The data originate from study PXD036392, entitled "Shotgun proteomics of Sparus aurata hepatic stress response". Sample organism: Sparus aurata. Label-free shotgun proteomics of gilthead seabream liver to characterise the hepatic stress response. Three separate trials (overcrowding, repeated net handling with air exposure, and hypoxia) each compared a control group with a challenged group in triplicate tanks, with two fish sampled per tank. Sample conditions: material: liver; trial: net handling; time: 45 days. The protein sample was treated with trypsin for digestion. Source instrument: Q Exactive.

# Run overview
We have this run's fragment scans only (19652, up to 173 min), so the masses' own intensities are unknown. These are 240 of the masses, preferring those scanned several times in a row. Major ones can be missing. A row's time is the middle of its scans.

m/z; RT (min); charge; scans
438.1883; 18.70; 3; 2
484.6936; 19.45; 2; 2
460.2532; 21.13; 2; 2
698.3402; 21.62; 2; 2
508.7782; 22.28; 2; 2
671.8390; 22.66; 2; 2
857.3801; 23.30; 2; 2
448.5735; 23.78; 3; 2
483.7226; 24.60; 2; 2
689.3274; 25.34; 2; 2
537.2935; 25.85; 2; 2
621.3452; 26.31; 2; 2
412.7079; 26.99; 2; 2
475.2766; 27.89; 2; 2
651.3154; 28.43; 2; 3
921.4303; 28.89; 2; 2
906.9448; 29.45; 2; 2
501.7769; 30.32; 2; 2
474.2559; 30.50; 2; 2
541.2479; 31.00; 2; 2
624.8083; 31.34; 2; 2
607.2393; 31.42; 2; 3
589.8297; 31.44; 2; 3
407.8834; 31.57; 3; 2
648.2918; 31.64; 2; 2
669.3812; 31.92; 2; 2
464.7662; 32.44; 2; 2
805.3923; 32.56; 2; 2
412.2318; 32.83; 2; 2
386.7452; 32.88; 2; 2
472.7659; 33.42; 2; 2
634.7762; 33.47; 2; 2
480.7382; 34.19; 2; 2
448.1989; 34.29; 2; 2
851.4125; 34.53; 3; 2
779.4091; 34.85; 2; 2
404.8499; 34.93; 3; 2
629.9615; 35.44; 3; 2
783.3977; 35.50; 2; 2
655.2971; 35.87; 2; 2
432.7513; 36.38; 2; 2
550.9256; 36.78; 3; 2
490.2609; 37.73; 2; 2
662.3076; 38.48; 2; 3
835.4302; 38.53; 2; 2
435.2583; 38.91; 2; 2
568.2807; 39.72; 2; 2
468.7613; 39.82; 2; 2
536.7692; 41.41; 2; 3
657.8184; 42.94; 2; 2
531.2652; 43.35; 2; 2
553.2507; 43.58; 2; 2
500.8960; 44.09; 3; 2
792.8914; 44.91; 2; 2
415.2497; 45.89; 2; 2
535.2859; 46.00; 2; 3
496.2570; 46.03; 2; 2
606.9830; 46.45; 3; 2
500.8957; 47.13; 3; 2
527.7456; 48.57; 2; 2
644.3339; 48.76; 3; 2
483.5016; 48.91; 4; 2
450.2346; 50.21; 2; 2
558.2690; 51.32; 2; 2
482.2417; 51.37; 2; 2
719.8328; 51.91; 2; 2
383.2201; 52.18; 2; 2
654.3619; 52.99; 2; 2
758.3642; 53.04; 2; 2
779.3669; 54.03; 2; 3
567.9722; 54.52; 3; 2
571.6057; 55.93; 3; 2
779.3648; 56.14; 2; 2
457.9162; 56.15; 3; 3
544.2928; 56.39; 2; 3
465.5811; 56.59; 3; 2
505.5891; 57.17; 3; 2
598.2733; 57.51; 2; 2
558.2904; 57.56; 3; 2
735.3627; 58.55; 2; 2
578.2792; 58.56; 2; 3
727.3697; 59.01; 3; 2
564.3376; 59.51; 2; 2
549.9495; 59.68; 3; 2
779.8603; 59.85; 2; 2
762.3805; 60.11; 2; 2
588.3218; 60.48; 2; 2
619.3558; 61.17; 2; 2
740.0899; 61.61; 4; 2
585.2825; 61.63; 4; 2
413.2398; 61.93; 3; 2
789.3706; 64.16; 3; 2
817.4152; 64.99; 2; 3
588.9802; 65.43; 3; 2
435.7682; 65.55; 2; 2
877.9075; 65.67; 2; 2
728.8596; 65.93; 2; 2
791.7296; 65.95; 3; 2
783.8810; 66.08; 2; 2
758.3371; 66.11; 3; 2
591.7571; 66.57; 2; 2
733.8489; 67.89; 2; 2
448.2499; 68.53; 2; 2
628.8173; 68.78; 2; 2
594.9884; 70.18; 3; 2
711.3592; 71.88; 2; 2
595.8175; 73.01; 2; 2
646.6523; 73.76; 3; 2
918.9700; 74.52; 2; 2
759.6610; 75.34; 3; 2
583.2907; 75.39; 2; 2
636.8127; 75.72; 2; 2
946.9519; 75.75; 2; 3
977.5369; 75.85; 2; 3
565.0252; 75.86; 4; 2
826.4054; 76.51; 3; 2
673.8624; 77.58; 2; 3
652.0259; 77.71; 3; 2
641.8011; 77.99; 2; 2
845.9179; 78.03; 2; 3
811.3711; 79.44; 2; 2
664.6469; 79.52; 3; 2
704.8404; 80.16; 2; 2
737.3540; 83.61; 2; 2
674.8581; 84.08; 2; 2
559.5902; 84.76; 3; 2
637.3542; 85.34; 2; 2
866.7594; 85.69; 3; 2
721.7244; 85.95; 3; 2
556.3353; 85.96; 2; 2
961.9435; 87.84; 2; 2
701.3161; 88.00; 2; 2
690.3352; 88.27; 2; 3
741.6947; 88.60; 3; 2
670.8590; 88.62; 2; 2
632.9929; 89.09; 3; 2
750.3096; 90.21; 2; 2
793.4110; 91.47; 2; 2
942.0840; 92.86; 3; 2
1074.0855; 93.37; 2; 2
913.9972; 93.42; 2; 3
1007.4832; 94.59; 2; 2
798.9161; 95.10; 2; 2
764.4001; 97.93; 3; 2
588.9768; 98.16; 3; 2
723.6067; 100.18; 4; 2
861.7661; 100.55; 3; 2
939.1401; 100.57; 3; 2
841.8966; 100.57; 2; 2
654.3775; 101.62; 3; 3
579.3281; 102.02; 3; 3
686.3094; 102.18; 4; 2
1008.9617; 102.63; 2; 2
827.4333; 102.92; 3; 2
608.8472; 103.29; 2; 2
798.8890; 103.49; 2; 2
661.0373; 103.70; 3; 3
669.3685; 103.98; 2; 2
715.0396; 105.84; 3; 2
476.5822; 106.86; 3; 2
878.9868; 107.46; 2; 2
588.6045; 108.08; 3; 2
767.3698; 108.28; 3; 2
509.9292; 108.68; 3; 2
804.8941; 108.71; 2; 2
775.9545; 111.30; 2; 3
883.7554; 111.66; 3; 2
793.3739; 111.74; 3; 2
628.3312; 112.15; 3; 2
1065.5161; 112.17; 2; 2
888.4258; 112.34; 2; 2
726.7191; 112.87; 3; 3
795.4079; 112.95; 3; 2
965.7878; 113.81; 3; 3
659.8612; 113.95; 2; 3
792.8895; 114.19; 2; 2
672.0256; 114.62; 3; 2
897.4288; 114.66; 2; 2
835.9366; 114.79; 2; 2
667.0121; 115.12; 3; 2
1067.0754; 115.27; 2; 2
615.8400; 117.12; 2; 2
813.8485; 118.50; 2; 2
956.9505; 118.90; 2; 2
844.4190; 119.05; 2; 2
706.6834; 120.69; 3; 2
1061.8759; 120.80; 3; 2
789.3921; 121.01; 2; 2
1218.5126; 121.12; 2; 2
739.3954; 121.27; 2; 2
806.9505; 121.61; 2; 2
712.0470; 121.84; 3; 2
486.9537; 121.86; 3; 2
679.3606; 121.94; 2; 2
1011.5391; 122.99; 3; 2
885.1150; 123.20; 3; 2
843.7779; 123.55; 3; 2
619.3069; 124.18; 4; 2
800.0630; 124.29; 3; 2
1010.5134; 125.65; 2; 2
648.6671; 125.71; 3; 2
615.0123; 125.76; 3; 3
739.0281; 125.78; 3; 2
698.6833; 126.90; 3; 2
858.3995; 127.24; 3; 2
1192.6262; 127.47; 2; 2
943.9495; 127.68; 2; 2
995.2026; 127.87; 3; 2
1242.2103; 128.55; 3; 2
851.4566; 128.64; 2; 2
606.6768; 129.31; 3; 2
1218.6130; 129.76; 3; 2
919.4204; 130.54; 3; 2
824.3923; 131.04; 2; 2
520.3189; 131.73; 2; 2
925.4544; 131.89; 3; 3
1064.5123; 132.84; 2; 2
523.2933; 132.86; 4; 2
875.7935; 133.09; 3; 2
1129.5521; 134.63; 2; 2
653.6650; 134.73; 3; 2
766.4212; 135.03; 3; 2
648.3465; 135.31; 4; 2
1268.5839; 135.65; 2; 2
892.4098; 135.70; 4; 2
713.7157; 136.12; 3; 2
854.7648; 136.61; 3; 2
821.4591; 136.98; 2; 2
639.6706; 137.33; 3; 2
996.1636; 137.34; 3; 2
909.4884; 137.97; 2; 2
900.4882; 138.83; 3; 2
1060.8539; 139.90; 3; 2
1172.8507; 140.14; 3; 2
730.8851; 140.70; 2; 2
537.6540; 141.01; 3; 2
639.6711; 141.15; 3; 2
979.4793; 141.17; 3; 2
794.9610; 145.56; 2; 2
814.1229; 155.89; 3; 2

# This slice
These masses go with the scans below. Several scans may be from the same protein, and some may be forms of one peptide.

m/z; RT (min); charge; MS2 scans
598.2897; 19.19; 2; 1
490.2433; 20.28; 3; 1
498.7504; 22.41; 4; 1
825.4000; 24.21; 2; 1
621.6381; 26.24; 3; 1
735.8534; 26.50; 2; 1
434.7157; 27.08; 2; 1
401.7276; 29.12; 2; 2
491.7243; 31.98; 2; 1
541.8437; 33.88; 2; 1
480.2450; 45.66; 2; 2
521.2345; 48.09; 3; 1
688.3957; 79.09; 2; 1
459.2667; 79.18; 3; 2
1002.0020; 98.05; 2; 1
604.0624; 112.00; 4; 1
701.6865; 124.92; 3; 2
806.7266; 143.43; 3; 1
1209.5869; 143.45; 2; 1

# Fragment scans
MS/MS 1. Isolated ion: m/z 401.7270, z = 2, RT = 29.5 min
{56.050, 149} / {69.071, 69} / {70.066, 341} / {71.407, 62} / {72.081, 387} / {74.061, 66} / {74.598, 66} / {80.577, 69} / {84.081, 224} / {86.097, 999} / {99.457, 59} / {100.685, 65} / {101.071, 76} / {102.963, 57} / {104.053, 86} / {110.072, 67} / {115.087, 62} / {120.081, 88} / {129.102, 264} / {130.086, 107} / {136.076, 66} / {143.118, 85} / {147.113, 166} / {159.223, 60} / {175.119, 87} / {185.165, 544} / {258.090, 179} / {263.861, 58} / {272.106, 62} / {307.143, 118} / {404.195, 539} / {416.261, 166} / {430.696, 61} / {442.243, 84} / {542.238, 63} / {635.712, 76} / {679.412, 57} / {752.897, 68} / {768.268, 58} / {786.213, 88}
Shortlist: unassigned

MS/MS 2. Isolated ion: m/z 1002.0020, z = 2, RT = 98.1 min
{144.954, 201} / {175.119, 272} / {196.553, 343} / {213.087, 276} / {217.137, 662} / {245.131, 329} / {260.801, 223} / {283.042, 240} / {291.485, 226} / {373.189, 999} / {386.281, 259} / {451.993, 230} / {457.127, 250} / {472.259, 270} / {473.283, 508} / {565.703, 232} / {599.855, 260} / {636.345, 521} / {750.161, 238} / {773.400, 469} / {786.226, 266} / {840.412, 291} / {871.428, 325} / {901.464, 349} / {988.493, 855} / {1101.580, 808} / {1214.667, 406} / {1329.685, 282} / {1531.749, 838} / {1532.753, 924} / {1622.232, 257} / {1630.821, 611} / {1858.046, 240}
Shortlist:
- MLQVSDDLLSQHYGQLR (secure, 99%)
Annotated peaks: 373.189 b3 | 1532.753 y13 iso1 | 988.493 y8 | 1531.749 y13 | 1101.580 y9 | 217.137 a2 | 1630.821 y14 | 636.345 y5 | 473.283 y4 | 773.400 y6 | 1214.667 y10 | 901.464 y7 | 245.131 b2 | 871.428 y15-NH3++ | 1329.685 y11 | 175.119 y1 | 472.259 b4

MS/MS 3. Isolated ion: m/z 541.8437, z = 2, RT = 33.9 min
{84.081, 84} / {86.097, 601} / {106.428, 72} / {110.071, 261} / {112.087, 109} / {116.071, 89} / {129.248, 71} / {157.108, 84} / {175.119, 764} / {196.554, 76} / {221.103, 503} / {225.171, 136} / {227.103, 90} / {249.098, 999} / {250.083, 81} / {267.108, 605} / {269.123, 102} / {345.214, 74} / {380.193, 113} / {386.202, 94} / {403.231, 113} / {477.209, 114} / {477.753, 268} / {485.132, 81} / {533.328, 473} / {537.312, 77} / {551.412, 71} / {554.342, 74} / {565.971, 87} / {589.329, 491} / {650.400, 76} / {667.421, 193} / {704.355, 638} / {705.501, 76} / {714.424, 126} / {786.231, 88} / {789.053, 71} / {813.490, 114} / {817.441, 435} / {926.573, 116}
Shortlist:
- RLVGQIIQR (secure, 99%)
Annotated peaks: 175.119 y1 | 86.097 L/I immonium | 533.328 precursor-NH3++ | 667.421 b6 | 714.424 y6 | 926.573 y8 | 813.490 y7 | 112.087 R-NH3 immonium | 157.108 y1-H2O | 537.312 b5-NH3 | 650.400 b6-NH3 | 554.342 b5

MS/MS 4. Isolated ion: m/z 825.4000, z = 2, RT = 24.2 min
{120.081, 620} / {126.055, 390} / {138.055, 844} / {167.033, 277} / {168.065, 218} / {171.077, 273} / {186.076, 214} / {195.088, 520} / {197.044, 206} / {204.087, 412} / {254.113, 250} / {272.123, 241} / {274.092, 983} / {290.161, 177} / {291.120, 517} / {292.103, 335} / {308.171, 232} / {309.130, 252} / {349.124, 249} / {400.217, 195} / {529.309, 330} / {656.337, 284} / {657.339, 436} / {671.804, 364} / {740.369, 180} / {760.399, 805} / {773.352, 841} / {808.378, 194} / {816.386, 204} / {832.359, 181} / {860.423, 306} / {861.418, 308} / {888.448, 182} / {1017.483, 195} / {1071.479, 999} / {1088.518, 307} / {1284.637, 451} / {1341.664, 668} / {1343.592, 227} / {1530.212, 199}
Shortlist:
- GNHGPVAETEEPVTGR (probable, 90%)
Annotated peaks: 1341.664 y13 | 291.120 b3-H2O | 1284.637 y12 | 292.103 b3-NH3 | 529.309 y5 | 1088.518 y10 | 309.130 b3 | 349.124 b4-NH3 | 816.386 precursor-H2O++ | 1017.483 y9 | 888.448 y8

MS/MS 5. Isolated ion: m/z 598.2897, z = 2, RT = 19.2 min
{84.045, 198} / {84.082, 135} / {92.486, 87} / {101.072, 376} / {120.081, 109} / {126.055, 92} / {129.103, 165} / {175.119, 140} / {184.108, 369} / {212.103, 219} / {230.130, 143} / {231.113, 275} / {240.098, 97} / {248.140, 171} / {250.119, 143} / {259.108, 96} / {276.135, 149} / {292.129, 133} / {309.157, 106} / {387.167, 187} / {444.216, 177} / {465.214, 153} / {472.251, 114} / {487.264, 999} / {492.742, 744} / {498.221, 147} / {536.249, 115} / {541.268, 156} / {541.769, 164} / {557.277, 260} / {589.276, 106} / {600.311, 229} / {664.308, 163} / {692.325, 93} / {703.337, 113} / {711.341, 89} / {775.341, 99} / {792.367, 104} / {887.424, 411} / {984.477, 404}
Shortlist:
- NPPPSTDPNTR (secure, 99%)
Annotated peaks: 487.264 y4 | 492.742 y9++ | 887.424 y8 | 984.477 y9 | 184.108 a2 | 212.103 b2 | 444.216 y8++ | 541.769 y10++ iso1 | 541.268 y10++ | 498.221 PPSTD internal | 175.119 y1 | 292.129 b3-NH3 | 703.337 y6 | 309.157 b3

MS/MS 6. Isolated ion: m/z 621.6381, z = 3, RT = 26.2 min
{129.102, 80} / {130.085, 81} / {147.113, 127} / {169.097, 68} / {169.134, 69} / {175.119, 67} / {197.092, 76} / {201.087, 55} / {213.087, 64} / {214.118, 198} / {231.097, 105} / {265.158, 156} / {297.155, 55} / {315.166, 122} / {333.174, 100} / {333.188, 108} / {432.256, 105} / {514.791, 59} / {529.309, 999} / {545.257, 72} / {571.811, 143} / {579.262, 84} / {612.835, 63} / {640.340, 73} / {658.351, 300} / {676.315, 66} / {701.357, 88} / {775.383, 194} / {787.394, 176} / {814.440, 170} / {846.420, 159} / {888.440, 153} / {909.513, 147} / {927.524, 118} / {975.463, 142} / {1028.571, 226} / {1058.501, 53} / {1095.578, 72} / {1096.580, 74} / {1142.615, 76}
Shortlist:
- VNGNHGPVAETEEPVTGR (secure, 99%)
Annotated peaks: 529.309 y5 | 658.351 y6 | 214.118 b2 | 775.383 b8 | 787.394 y7 | 846.420 b9 | 265.158 y5++ | 888.440 y8 | 975.463 b10 | 333.188 y3 | 432.256 y4 | 231.097 ET internal | 579.262 b6 | 197.092 b2-NH3 | 640.340 y6-H2O | 175.119 y1 | 676.315 b7 | 213.087 ET-H2O internal | 201.087 AE internal | 1058.501 b11-H2O
Apparently also in the isolation window: VNTLIRPDGEK [z=2] - 147.113 y1 | 315.166 b3 | 333.174 y3 | 545.257 y5 | 701.357 y6 | 814.440 y7 | 909.513 b8 | 927.524 y8 | 1028.571 y9 | 1095.578 b10 | 1142.615 y10

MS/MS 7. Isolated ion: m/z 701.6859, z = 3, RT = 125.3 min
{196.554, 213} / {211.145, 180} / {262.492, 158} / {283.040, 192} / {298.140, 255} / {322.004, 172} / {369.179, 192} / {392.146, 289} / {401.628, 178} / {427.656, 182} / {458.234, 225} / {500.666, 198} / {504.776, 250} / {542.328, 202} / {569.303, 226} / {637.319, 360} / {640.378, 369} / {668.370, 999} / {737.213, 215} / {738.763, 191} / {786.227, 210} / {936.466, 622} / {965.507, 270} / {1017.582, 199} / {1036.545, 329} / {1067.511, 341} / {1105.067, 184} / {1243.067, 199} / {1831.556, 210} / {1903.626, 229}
Shortlist:
- VSRDPLPAEAMGEIFEDVK (probable, 90%)
Annotated peaks: 668.370 b6 | 936.466 y8 | 640.378 a6 | 637.319 y5 | 1067.511 y9 | 1036.545 b10 | 392.146 FED internal | 965.507 b9 | 298.140 PAE internal | 458.234 b4 | 369.179 PAEA internal

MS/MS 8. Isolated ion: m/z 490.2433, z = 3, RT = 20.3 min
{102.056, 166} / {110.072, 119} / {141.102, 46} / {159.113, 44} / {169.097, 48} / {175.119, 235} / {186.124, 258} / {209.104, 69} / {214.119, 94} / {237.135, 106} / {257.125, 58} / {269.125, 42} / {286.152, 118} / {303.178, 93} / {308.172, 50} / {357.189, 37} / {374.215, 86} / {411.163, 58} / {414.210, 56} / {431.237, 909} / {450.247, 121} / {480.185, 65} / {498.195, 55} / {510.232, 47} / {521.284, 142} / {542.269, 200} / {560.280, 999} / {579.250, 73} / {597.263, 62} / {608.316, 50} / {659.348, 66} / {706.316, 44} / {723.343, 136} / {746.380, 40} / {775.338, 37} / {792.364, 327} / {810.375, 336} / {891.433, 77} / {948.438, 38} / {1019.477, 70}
Shortlist:
- NVVHASDSVEGAQR (secure, 99%)
Annotated peaks: 560.280 y5 | 431.237 y4 | 810.375 b8 | 792.364 b8-H2O | 186.124 a2 | 175.119 y1 | 542.269 y5-H2O | 102.056 E immonium | 521.284 b5 | 723.343 b7 | 450.247 b4 | 110.072 H immonium | 286.152 y2-NH3 | 237.135 VH internal | 214.119 b2 | 303.178 y2 | 374.215 y3 | 891.433 b9-H2O | 1019.477 y10 | 209.104 HA internal | 659.348 y6 | 411.163 HASD internal | 257.125 GAQ internal | 414.210 y4-NH3 | 608.316 b6 | 308.172 VHA internal | 706.316 b7-NH3 | 746.380 y7 | 948.438 y9 | 357.189 y3-NH3

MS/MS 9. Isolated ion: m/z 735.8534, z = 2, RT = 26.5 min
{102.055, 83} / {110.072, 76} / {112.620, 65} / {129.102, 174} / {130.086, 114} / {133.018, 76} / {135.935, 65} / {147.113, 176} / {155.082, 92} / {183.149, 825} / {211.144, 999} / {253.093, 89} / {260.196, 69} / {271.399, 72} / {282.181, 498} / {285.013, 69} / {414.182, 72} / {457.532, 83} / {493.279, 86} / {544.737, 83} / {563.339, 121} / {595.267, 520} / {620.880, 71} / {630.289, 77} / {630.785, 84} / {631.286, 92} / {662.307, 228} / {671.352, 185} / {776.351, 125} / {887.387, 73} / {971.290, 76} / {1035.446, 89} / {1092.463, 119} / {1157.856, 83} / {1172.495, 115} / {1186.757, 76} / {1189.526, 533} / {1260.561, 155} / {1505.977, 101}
Shortlist:
- PLAPGMQNGSENQK (secure, 99%)
Annotated peaks: 211.144 b2 | 183.149 a2 | 1189.526 y11 | 595.267 y11++ | 282.181 b3 | 662.307 y6 | 147.113 y1 | 129.102 y1-H2O | 1260.561 y12 | 776.351 y7 | 1092.463 y10 | 1172.495 y11-NH3 | 130.086 y1-NH3 | 155.082 PG internal | 631.286 y12++ iso1 | 1035.446 y9 | 630.785 y12++ | 102.055 E immonium | 887.387 y8-NH3 | 414.182 PGMQ internal

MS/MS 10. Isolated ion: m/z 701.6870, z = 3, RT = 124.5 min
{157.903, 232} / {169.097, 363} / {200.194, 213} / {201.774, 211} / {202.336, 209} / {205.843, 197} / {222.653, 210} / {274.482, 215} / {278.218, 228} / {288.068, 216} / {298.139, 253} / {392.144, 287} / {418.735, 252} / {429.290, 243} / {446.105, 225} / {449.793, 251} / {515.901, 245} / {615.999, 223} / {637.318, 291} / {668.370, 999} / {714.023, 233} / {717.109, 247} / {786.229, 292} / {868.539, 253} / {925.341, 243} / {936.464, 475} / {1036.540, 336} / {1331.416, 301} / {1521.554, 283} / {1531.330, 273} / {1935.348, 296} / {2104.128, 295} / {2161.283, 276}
Same precursor as scan 7. Recurring here: scan 7's b6, b10, y5 and y8.
Shortlist:
- VSRDPLPAEAMGEIFEDVK (probable, 90%)
Annotated peaks: 668.370 b6 | 936.464 y8 | 169.097 b2-H2O | 1036.540 b10 | 637.318 y5 | 392.144 FED internal | 298.139 PAE internal | 418.735 b8++

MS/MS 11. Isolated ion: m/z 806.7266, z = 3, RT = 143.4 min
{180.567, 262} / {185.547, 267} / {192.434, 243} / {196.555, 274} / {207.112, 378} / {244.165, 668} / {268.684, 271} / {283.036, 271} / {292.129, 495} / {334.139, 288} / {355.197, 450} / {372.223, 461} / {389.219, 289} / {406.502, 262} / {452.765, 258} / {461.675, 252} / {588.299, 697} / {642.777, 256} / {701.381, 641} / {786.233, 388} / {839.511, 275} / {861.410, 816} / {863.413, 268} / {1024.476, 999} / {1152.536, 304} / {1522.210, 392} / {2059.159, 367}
Shortlist:
- AYGAGLLSSFGELQYC(cam)LTDQPK (probable, 90%)
Annotated peaks: 1024.476 y8 | 861.410 y7 | 588.299 y5 | 244.165 y2 | 701.381 y6 | 292.129 b3 | 372.223 y3 | 355.197 y3-NH3 | 207.112 a2 | 1152.536 y9 | 334.139 FGE internal

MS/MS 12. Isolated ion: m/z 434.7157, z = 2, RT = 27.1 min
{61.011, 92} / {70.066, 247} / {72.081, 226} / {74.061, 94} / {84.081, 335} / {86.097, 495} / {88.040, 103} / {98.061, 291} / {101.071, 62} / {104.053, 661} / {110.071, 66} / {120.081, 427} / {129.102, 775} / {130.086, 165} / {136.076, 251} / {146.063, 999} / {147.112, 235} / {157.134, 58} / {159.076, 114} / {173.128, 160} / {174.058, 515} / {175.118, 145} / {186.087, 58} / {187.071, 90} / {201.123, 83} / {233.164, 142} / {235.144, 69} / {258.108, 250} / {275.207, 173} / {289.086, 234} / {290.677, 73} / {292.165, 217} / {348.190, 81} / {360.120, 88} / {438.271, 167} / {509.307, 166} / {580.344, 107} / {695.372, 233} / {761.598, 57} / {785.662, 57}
Shortlist:
- (ac)-MDAAYKK (secure, 99%)
Annotated peaks: 146.063 a1 | 129.102 y1-H2O | 104.053 M immonium | 174.058 b1 | 84.081 K-NH3 immonium | 136.076 Y immonium | 258.108 DAA internal | 147.112 y1 | 289.086 b2 | 695.372 y6 | 292.165 YK internal | 275.207 y2 | 438.271 y3 | 509.307 y4 | 130.086 y1-NH3 | 159.076 DA-CO internal | 580.344 y5 | 88.040 D immonium | 187.071 DA internal | 360.120 b3 | 348.190 y6++ | 290.677 y5++

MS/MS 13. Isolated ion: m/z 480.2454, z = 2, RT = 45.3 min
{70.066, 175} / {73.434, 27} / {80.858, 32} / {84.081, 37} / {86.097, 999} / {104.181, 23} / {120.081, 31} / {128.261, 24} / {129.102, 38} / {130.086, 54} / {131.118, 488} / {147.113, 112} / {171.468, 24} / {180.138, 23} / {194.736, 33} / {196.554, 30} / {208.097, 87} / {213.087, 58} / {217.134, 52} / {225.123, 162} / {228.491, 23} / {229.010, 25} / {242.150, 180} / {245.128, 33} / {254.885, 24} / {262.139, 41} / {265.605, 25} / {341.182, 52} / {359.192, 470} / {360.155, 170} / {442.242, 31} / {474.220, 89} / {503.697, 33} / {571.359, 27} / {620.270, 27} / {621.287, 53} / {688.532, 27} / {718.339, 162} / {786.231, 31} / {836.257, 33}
Shortlist:
- LQPFDPDK (secure, 99%)
Annotated peaks: 86.097 L/I immonium | 359.192 y3 | 242.150 b2 | 70.066 P immonium | 360.155 PFD internal | 718.339 y6 | 225.123 b2-NH3 | 147.113 y1 | 474.220 y4 | 213.087 DP internal | 130.086 y1-NH3 | 621.287 y5 | 341.182 y3-H2O | 217.134 PF-CO internal | 262.139 y2 | 129.102 y1-H2O | 84.081 K-NH3 immonium | 245.128 PF internal | 120.081 F immonium

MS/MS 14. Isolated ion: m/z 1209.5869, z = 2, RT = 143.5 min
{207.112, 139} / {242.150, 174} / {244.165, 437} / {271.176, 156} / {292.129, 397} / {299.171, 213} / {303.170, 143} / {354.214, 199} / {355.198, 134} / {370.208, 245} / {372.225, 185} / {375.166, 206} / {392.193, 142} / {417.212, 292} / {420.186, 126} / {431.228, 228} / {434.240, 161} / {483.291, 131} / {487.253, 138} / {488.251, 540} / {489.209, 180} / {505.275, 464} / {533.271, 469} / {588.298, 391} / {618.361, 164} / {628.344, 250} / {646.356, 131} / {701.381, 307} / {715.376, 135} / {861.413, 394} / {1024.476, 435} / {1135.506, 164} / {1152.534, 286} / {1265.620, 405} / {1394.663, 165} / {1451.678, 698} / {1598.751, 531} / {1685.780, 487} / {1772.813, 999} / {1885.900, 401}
Same neutral mass as scan 11, at another charge and at about the same time. Recurring here: that scan's b3, y2, y3, y5, y6, y7, y8 and y9.
Shortlist:
- AYGAGLLSSFGELQYC(cam)LTDQPK (secure, 99%)
Annotated peaks: 1772.813 y15 | 1451.678 y12 | 1598.751 y13 | 1685.780 y14 | 533.271 b6 | 505.275 a6 | 244.165 y2 | 1024.476 y8 | 1265.620 y10 | 1885.900 y16 | 292.129 b3 | 861.413 y7 | 588.298 y5 | 701.381 y6 | 1152.534 y9 | 628.344 b7-H2O | 299.171 GAGL internal | 375.166 C(cam)LT internal | 354.214 y3-H2O | 372.225 y3 | 242.150 LQ internal | 1394.663 y11 | 1135.506 y9-NH3 | 618.361 a7 | 392.193 a5 | 207.112 a2 | 487.253 y4 | 715.376 b8-H2O | 355.198 y3-NH3 | 646.356 b7 | 420.186 b5

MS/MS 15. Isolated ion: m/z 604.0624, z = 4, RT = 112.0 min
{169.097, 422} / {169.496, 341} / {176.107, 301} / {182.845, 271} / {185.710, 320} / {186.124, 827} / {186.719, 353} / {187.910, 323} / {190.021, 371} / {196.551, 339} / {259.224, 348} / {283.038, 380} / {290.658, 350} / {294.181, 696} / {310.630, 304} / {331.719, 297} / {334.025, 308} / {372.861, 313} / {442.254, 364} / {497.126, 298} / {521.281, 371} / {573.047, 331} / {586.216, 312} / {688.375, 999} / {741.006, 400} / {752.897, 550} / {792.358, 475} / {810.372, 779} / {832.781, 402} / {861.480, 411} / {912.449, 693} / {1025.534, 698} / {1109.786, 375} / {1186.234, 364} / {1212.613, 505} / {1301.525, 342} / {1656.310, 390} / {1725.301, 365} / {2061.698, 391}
Shortlist:
- NVVHASDSVEGAQREIQLWFK (probable, 90%)
Annotated peaks: 688.375 y11++ | 186.124 a2 | 810.372 b8 | 294.181 y2 | 752.897 y12++ | 792.358 b8-H2O | 521.281 b5

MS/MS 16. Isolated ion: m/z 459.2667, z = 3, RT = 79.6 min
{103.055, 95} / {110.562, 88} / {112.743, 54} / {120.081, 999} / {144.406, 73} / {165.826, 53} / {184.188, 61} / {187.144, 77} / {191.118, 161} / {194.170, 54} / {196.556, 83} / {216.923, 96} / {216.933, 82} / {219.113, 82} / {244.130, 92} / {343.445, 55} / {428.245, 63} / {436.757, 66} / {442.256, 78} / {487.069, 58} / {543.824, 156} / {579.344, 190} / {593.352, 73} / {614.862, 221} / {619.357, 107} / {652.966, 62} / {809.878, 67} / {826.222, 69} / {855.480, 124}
Shortlist:
- FAATIPRPFTVR (probable, 90%)
Annotated peaks: 120.081 F immonium | 614.862 y11++ | 579.344 y10++ | 191.118 a2 | 543.824 y9++ | 855.480 y7-NH3 | 619.357 y5 | 244.130 AAT internal | 219.113 b2 | 436.757 y7++ | 428.245 y7-NH3++

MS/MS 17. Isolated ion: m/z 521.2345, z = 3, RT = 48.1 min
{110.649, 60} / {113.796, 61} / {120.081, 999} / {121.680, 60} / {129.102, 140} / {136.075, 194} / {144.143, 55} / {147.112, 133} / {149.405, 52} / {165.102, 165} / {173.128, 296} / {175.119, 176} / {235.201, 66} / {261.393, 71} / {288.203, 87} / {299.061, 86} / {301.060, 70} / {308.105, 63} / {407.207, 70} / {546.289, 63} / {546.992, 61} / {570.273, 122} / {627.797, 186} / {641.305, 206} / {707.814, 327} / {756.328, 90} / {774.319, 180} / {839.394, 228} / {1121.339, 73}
Shortlist:
- FC(cam)DRVQDAYTMR (secure, 99%)
Annotated peaks: 120.081 F immonium | 707.814 y11++ | 641.305 y5 | 136.075 Y immonium | 627.797 y10++ | 175.119 y1 | 570.273 y4 | 756.328 y6 | 407.207 y3 | 308.105 b2

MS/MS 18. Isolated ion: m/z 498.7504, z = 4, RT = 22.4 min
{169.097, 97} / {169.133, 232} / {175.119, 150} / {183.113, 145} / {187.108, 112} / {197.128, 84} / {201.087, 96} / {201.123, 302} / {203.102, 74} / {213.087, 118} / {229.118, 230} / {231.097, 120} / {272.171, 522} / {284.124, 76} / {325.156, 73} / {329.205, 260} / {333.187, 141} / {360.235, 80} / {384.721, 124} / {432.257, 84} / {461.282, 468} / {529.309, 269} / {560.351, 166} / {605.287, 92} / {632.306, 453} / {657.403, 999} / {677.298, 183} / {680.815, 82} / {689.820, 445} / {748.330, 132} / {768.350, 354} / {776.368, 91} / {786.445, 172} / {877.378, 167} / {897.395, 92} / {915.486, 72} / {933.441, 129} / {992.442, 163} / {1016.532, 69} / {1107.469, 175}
Shortlist:
- VN(deam)GNHGPVAETEEPVTGRK (probable, 85%)
- VNGN(deam)HGPVAETEEPVTGRK (outside chance, 10%)
Annotated peaks (best match): 657.403 y6 | 461.282 y4 | 201.123 VT internal | 329.205 y6++ | 169.133 PV-CO internal | 677.298 b7 | 786.445 y7 | 560.351 y5 | 183.113 VT-H2O internal | 384.721 y7-H2O++ | 231.097 ET internal | 213.087 ET-H2O internal | 187.108 a2 | 201.087 AE internal | 776.368 b8 | 197.128 PV internal | 360.235 y3 | 203.102 ET-CO internal | 915.486 y8 | 1016.532 y9

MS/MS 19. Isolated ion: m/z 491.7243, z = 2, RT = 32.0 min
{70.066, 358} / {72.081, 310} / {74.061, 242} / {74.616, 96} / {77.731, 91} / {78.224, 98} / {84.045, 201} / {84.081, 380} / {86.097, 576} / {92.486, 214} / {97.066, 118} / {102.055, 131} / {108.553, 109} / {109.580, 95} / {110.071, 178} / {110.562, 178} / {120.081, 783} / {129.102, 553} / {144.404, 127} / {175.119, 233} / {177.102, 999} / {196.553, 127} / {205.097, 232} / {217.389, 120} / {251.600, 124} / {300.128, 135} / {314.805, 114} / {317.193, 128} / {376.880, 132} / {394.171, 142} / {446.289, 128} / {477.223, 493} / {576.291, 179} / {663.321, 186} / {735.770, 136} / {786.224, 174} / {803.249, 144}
Shortlist:
- GFDSVC(cam)AAR (secure, 99%)
Annotated peaks: 177.102 a2 | 120.081 F immonium | 477.223 y4 | 72.081 V immonium | 175.119 y1 | 205.097 b2 | 663.321 y6 | 576.291 y5 | 317.193 y3

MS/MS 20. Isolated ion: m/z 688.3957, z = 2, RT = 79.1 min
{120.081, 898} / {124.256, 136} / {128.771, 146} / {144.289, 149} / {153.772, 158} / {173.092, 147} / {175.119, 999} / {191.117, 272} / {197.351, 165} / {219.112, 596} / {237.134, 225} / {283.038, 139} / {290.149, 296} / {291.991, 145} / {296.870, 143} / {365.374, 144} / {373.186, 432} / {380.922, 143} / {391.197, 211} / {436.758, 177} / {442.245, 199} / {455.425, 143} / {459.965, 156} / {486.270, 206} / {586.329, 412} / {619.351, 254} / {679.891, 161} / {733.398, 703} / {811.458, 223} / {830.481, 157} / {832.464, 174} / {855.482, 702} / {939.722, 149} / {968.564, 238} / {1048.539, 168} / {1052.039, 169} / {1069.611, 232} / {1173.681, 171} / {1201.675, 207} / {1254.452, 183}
Same neutral mass as scan 16, in a different charge state and at about the same time. Shared peaks include that scan's b2, y5 and y7++.
Shortlist:
- FAATIPRPFTVR (secure, 99%)
Annotated peaks: 175.119 y1 | 120.081 F immonium | 855.482 y7-NH3 | 219.112 b2 | 373.186 b4-H2O | 290.149 b3 | 191.117 a2 | 619.351 y5 | 968.564 y8-NH3 | 1069.611 y9-NH3 | 391.197 b4 | 1201.675 b11 | 486.270 b5-H2O | 436.758 y7++ | 1173.681 a11 | 173.092 AT internal

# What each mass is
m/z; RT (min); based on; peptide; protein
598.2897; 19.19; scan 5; NPPPSTDPNTR; Far upstream element-binding protein 3-like (A0A671TP45)
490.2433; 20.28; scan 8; NVVHASDSVEGAQR; NME4
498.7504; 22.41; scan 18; VN(deam)GNHGPVAETEEPVTGRK (site uncertain); PAH
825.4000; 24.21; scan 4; GNHGPVAETEEPVTGR; PAH
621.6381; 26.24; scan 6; VNGNHGPVAETEEPVTGR; PAH
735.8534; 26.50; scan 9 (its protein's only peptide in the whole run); PLAPGMQNGSENQK; ppdpfa (rests on one peptide)
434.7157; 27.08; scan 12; (ac)-MDAAYKK; PAH
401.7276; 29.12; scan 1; no label; -
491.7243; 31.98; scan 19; GFDSVC(cam)AAR; EPHX1
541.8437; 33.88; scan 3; RLVGQIIQR; NME4
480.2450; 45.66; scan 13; LQPFDPDK; PAH
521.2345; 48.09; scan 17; FC(cam)DRVQDAYTMR; HAL
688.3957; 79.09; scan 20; FAATIPRPFTVR; PAH
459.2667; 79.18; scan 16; FAATIPRPFTVR; PAH
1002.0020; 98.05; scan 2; MLQVSDDLLSQHYGQLR; NME4
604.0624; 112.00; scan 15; NVVHASDSVEGAQREIQLWFK; NME4
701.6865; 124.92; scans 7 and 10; VSRDPLPAEAMGEIFEDVK; AGXT2
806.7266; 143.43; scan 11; AYGAGLLSSFGELQYC(cam)LTDQPK; PAH
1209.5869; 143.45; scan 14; AYGAGLLSSFGELQYC(cam)LTDQPK; PAH

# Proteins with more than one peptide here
- Scans 2, 3, 8 and 15: 4 peptides of Nucleoside diphosphate kinase (NME4, A0A671W9T0). These scans cover residues 59-67, 80-96 and 155-175 of its 193 residues.
- Scans 4, 6, 11, 12, 13, 14, 16, 18 and 20: 7 peptides of Phenylalanine-4-hydroxylase (PAH, A0A671WT04). These scans cover residues 1-26, 351-380 and 411-422 of its 467 residues.